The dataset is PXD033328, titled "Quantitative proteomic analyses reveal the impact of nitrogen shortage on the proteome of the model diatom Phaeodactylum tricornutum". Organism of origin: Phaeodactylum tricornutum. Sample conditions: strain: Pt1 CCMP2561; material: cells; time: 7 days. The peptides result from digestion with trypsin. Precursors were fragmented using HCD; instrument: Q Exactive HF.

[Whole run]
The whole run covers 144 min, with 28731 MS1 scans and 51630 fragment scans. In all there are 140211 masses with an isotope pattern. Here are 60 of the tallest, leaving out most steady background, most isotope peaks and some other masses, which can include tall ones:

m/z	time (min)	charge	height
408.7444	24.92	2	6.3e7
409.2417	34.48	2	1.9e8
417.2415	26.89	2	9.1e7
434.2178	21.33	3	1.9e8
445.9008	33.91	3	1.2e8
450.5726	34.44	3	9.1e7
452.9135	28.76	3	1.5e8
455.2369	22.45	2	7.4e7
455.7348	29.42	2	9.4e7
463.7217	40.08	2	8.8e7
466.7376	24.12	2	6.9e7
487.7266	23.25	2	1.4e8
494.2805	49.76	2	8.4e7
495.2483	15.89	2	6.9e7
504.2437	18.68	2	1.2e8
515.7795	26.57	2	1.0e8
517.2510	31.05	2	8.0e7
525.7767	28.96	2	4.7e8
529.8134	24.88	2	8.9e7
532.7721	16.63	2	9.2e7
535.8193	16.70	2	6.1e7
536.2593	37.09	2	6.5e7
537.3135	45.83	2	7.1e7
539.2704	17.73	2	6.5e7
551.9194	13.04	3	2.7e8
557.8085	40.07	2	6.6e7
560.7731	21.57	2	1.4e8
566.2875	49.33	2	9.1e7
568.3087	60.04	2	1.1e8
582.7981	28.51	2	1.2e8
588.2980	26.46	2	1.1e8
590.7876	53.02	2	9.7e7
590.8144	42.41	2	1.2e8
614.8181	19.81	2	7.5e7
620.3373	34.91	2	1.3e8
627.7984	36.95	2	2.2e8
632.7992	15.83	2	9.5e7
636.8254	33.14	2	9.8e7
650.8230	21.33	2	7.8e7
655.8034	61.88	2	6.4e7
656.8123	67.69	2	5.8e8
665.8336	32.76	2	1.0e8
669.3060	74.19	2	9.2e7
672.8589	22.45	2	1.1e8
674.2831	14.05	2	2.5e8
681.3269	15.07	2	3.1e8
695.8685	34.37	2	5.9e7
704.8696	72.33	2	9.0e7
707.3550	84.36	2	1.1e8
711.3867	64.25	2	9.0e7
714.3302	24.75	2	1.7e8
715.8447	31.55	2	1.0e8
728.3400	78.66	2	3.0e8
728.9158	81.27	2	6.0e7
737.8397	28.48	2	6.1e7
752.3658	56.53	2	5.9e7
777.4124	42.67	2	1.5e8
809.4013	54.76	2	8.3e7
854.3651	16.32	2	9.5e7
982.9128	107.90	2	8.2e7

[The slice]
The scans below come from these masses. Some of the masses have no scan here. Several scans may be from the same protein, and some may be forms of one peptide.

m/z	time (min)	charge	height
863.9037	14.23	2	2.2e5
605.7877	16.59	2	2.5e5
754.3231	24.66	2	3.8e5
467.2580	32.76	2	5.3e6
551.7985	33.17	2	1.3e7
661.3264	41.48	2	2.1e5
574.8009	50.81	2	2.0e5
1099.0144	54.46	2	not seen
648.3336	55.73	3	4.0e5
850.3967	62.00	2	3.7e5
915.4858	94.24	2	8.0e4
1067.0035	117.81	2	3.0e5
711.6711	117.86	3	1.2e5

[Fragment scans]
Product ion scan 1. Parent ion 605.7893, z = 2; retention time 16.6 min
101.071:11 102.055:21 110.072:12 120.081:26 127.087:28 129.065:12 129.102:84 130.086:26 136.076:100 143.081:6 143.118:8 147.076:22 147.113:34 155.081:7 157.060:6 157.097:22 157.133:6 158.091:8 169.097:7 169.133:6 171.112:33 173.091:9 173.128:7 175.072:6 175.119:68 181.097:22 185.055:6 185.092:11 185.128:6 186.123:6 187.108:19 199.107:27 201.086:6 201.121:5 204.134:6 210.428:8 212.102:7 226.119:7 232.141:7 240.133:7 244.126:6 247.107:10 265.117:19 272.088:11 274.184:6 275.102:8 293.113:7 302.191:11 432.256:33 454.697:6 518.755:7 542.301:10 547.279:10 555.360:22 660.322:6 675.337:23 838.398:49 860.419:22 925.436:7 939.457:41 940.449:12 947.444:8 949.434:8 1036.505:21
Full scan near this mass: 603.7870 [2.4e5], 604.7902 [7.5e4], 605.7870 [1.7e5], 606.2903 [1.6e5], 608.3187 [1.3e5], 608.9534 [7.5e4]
ID: SSPTYQDSGIR (prob. 0.99)
Peaks accounted for: 101.07 is imm. Q, 136.08 is imm. Y, 147.08 is a2, 157.06 is b2-H2O, 158.09 is y1-NH3, 175.07 is b2, 175.12 is y1, 244.13 is a3, 432.26 is y4, 518.76 is y9^2+, 547.28 is y5, 675.34 is y6, 838.40 is y7, 939.46 is y8, 1036.51 is y9

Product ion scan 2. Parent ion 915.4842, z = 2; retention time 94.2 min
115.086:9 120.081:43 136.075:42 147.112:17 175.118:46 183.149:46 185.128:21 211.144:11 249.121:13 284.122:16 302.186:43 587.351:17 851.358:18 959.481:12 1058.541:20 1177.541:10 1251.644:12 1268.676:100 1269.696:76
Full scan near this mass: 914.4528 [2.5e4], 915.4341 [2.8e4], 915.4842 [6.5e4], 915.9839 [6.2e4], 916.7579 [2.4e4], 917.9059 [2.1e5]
ID: LAETFPIVQEDILADR (prob. 0.90)
Peaks accounted for: 120.08 is imm. F, 175.12 is y1, 183.15 is PI-CO internal, 185.13 is b2, 211.14 is PI internal, 249.12 is TF internal, 587.35 is y5, 959.48 is y8, 1058.54 is y9, 1251.64 is y11-NH3, 1268.68 is y11

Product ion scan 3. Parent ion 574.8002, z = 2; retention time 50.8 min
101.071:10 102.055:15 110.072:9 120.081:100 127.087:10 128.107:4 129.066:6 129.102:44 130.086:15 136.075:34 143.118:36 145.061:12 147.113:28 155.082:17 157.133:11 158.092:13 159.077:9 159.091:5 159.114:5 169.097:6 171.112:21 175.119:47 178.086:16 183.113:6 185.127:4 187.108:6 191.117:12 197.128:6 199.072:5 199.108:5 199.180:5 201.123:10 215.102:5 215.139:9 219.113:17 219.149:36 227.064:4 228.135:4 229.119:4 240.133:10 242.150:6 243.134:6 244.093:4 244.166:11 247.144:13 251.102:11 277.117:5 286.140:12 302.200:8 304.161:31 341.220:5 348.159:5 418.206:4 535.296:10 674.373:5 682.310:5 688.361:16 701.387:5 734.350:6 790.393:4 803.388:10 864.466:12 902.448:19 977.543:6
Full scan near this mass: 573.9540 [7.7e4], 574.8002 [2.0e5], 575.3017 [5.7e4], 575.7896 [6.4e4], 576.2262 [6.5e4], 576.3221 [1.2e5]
ID: FVVDAVVDER (prob. 0.75)
Peaks accounted for: 102.06 is imm. E, 120.08 is imm. F, 158.09 is y1-NH3, 175.12 is y1, 219.15 is a2, 247.14 is b2, 286.14 is VDA internal, 304.16 is y2, 688.36 is y6, 803.39 is y7, 902.45 is y8

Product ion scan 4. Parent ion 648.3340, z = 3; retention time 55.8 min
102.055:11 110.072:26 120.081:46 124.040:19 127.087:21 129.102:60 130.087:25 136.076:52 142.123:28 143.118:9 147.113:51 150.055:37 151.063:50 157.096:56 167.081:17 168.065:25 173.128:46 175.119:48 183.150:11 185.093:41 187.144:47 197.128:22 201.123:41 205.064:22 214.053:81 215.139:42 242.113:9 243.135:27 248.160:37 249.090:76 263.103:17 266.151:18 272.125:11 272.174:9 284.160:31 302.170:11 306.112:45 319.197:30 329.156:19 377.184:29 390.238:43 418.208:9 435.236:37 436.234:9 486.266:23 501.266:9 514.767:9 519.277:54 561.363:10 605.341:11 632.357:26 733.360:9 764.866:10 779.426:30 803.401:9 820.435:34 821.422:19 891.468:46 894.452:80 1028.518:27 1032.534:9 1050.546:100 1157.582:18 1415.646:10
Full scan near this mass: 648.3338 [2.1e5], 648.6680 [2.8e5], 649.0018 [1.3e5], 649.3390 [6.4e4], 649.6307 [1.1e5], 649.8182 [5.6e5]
ID: ITSILEEEHANTGLPYR (prob. 0.99)
Peaks accounted for: 102.06 is imm. E, 110.07 is imm. H, 136.08 is imm. Y, 175.12 is y1, 187.14 is a2, 197.13 is b2-H2O, 215.14 is b2, 266.15 is y4-NH3^2+, 284.16 is b3-H2O, 302.17 is b3, 418.21 is y3-NH3, 435.24 is y3, 514.77 is y9^2+, 605.34 is y5, 764.87 is y13^2+, 803.40 is b15^2+, 820.44 is y7, 821.42 is y14^2+, 891.47 is y8, 1028.52 is y9, 1157.58 is y10, 1415.65 is y12

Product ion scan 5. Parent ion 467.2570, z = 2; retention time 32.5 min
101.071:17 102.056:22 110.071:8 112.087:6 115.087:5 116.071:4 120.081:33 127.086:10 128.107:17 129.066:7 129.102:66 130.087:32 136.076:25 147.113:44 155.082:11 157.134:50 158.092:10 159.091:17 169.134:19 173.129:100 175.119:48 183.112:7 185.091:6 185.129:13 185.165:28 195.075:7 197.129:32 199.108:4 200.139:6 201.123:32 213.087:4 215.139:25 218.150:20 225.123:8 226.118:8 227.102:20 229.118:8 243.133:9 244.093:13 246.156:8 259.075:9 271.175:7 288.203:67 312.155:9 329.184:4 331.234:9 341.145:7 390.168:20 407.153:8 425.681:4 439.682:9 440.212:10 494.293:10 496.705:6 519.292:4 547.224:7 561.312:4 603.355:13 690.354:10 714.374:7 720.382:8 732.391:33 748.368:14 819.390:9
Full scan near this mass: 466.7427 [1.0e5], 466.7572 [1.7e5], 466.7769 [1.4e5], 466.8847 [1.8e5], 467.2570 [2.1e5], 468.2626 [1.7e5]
ID: TVEISDLR as its M+1 isotope (prob. 0.95)
Peaks accounted for: 102.06 is imm. E, 112.09 is imm. R-NH3, 158.09 is y1-NH3, 173.13 is a2, 175.12 is y1, 183.11 is b2-H2O, 201.12 is b2, 271.18 is y2-NH3, 288.20 is y2, 312.16 is b3-H2O, 714.37 is y6-H2O, 732.39 is y6

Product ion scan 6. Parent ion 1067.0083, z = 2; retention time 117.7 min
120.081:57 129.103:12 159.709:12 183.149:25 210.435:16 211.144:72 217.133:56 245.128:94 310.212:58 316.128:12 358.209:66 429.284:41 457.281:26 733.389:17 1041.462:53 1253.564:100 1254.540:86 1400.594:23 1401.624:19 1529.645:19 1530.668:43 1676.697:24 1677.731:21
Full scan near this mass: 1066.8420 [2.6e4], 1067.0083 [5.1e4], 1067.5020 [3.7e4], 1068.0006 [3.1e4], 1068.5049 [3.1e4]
ID: FPLVFEFPDYTC[+57.0215]EELAR (prob. 0.90)
Peaks accounted for: 120.08 is imm. F, 183.15 is PL-CO internal, 211.14 is PL internal, 217.13 is a2, 245.13 is b2, 310.21 is PLV internal, 358.21 is b3, 429.28 is a4, 457.28 is b4, 733.39 is b6, 1041.46 is y8, 1253.56 is y10, 1400.59 is y11, 1529.65 is y12, 1676.70 is y13

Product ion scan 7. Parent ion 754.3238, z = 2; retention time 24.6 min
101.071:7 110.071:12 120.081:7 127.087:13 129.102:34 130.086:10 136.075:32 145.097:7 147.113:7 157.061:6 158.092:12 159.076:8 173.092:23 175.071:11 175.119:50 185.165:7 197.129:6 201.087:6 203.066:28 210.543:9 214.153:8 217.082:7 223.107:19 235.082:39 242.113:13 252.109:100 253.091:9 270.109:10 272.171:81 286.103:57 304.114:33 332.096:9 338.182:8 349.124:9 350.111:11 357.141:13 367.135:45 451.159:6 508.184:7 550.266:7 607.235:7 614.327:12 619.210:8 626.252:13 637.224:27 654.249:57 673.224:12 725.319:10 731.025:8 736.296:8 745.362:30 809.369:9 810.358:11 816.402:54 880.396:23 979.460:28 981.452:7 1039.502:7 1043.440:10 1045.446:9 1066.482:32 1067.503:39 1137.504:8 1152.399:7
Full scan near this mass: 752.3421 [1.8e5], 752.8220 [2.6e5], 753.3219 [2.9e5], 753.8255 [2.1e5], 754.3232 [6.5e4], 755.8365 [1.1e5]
ID: SDTASYAMQEM[+15.9949]VR as its M+3 isotope (prob. 0.80); or SDTASYAM[+15.9949]QEMVR as its M+3 isotope (prob. 0.20)
The fragments leave the site open.
Fragments explained for the leading candidate: 101.07 is imm. Q, 136.08 is imm. Y, 158.09 is y1-NH3, 175.07 is a2, 175.12 is y1, 203.07 is b2, 286.10 is b3-H2O, 304.11 is b3, 357.14 is b4-H2O, 550.27 is y4, 607.24 is b6-H2O, 614.33 is y5-CH4SO, 745.36 is y6-CH4SO, 809.37 is y6, 816.40 is y7-CH4SO, 880.40 is y7, 979.46 is y8-CH4SO

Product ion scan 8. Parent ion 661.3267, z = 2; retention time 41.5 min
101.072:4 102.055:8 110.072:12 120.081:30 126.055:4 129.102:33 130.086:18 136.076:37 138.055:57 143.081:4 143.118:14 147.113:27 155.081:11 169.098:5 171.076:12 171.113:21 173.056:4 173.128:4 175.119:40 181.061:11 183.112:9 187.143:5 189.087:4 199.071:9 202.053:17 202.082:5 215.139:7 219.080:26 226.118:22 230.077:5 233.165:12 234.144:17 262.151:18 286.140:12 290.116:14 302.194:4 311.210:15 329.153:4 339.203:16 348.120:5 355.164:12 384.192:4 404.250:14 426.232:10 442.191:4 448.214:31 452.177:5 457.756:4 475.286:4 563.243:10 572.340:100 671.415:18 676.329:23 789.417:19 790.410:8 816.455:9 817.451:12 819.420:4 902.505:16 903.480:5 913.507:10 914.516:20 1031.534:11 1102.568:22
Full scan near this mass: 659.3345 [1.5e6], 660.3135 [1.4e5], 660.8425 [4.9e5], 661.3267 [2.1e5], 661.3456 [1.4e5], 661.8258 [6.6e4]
ID: AM[+15.9949]AELILDGESR as its M+1 isotope (prob. 0.99)
Peaks accounted for: 102.06 is imm. E, 155.08 is b2-CH4SO, 175.12 is y1, 219.08 is b2, 226.12 is b3-CH4SO, 262.15 is y2, 286.14 is LDG internal, 290.12 is b3, 348.12 is M[+15.9949]AE internal, 448.21 is y4, 563.24 is y5, 676.33 is y6, 789.42 is y7, 902.51 is y8, 1031.53 is y9, 1102.57 is y10

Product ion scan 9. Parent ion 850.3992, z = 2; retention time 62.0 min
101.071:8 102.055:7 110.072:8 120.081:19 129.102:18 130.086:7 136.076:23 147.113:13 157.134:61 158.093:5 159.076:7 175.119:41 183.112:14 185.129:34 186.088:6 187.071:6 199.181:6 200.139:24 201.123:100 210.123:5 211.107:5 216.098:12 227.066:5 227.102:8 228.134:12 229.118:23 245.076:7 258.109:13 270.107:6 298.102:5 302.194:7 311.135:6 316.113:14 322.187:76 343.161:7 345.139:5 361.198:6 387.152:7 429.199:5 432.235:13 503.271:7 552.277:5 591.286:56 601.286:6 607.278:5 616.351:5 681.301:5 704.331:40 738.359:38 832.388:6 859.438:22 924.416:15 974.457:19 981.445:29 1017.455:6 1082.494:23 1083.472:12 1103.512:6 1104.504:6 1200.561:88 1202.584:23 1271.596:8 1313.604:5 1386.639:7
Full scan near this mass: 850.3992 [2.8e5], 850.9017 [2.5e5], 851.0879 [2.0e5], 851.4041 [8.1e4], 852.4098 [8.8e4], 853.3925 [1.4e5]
ID: AIEDAPEDNELAAWR (prob. 0.99)
Peaks accounted for: 102.06 is imm. E, 157.13 is a2, 158.09 is y1-NH3, 175.12 is y1, 185.13 is b2, 298.10 is EDA-H2O internal, 316.11 is EDA internal, 361.20 is y2, 429.20 is b4, 432.24 is y3, 503.27 is y4, 616.35 is y5, 859.44 is y7, 974.46 is y8, 1103.51 is y9, 1200.56 is y10, 1271.60 is y11, 1386.64 is y12

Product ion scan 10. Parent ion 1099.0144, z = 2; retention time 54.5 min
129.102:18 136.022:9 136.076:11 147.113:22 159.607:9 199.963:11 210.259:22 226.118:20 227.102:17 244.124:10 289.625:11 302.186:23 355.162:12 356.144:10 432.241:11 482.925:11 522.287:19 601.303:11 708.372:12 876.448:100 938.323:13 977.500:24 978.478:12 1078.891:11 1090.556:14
ID: VGSM[+15.9949]GGGEDTAQITPQEFVEK as its M+1 isotope (prob. 0.90)
Peaks accounted for: 129.10 is a2, 147.11 is y1, 226.12 is b3-H2O, 355.16 is PQE internal, 522.29 is y4, 601.30 is y10-NH3^2+, 876.45 is y7, 977.50 is y8, 1090.56 is y9

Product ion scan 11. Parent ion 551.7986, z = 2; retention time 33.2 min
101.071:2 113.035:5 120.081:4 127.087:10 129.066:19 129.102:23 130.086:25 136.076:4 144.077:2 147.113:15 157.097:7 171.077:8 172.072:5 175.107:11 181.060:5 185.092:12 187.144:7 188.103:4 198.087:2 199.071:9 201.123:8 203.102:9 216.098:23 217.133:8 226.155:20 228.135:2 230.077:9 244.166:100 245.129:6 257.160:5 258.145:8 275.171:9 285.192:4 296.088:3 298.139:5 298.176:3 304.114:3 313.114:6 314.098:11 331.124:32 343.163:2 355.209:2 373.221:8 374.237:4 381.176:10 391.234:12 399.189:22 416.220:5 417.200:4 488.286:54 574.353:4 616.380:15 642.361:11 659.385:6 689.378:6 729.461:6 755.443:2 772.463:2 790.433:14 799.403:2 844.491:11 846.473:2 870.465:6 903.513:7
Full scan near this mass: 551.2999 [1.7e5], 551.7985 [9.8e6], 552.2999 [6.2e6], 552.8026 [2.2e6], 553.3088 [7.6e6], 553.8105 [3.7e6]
ID: KPSNSPTFPK (prob. 0.30)
Peaks accounted for: 120.08 is imm. F, 129.10 is y1-H2O, 130.09 is y1-NH3, 147.11 is y1, 226.16 is b2, 244.17 is y2, 285.19 is a3, 373.22 is y3-H2O, 391.23 is y3

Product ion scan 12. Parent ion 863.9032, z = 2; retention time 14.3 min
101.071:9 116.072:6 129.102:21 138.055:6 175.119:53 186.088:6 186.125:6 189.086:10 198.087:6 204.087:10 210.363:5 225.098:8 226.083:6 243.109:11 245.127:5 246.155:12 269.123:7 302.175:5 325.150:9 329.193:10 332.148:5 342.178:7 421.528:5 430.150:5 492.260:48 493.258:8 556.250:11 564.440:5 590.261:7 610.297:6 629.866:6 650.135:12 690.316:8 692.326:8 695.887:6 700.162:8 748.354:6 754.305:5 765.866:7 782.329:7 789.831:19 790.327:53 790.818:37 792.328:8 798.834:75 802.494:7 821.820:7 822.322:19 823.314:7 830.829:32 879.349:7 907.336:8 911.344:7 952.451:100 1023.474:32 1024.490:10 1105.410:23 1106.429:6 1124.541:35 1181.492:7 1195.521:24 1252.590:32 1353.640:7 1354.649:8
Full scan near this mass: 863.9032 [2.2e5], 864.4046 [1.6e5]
ID: STGQTGATAPYGASSSQR (prob. 0.90)
Peaks accounted for: 101.07 is imm. Q, 175.12 is y1, 189.09 is b2, 692.33 is y7, 952.45 is y9, 1023.47 is y10, 1124.54 is y11, 1252.59 is y13, 1353.64 is y14, 1354.65 is y14 isotope

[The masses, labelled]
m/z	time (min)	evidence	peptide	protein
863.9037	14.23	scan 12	STGQTGATAPYGASSSQR	Uncharacterized protein (A0A8J9S901)
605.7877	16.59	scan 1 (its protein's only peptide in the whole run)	SSPTYQDSGIR	Uncharacterized protein (A0A8J9WYY4) (rests on one peptide)
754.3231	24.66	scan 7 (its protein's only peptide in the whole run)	SDTASYAMQEM[+15.9949]VR as its M+3 isotope (site uncertain)	AAA+ ATPase domain-containing protein (A0A8J9WY71) (rests on one peptide)
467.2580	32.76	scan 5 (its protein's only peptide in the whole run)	TVEISDLR as its M+1 isotope	AAA+ ATPase domain-containing protein (A0A8J9WY71) (rests on one peptide)
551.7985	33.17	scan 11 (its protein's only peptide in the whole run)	KPSNSPTFPK (only a guess)	A to I editase domain-containing protein (A0A8J9TBU3), if the peptide is right (rests on one peptide)
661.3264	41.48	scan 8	AM[+15.9949]AELILDGESR as its M+1 isotope	FAD dependent oxidoreductase domain-containing protein (B7FUG9)
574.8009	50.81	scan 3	FVVDAVVDER (uncertain)	beta-glucosidase (B7GBX3), if the peptide is right
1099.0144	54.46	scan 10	VGSM[+15.9949]GGGEDTAQITPQEFVEK as its M+1 isotope	FAD dependent oxidoreductase domain-containing protein (B7FUG9)
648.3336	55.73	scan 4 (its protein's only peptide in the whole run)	ITSILEEEHANTGLPYR	Phospholipase/carboxylesterase/thioesterase domain-containing protein (A0A8J9X2Q3) (rests on one peptide)
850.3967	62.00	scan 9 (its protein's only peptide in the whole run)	AIEDAPEDNELAAWR	Alternative oxidase (A0A8J9S0E9) (rests on one peptide)
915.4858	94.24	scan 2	LAETFPIVQEDILADR	beta-glucosidase (B7GBX3)
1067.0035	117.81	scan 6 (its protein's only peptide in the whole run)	FPLVFEFPDYTC[+57.0215]EELAR	AAA+ ATPase domain-containing protein (A0A8J9WY71) (rests on one peptide)
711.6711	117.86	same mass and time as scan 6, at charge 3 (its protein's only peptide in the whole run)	FPLVFEFPDYTC[+57.0215]EELAR	AAA+ ATPase domain-containing protein (A0A8J9WY71) (rests on one peptide)

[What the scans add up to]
- Scans 5, 6 and 7: 3 peptides of AAA+ ATPase domain-containing protein (PTTT1_LOCUS54, A0A8J9WY71). These scans cover residues 25-32, 148-160 and 200-216 of its 217 residues.
- Scans 8 and 10: 2 peptides of FAD dependent oxidoreductase domain-containing protein (PHATRDRAFT_44549, B7FUG9). These scans cover residues 158-178 and 398-409 of its 443 residues.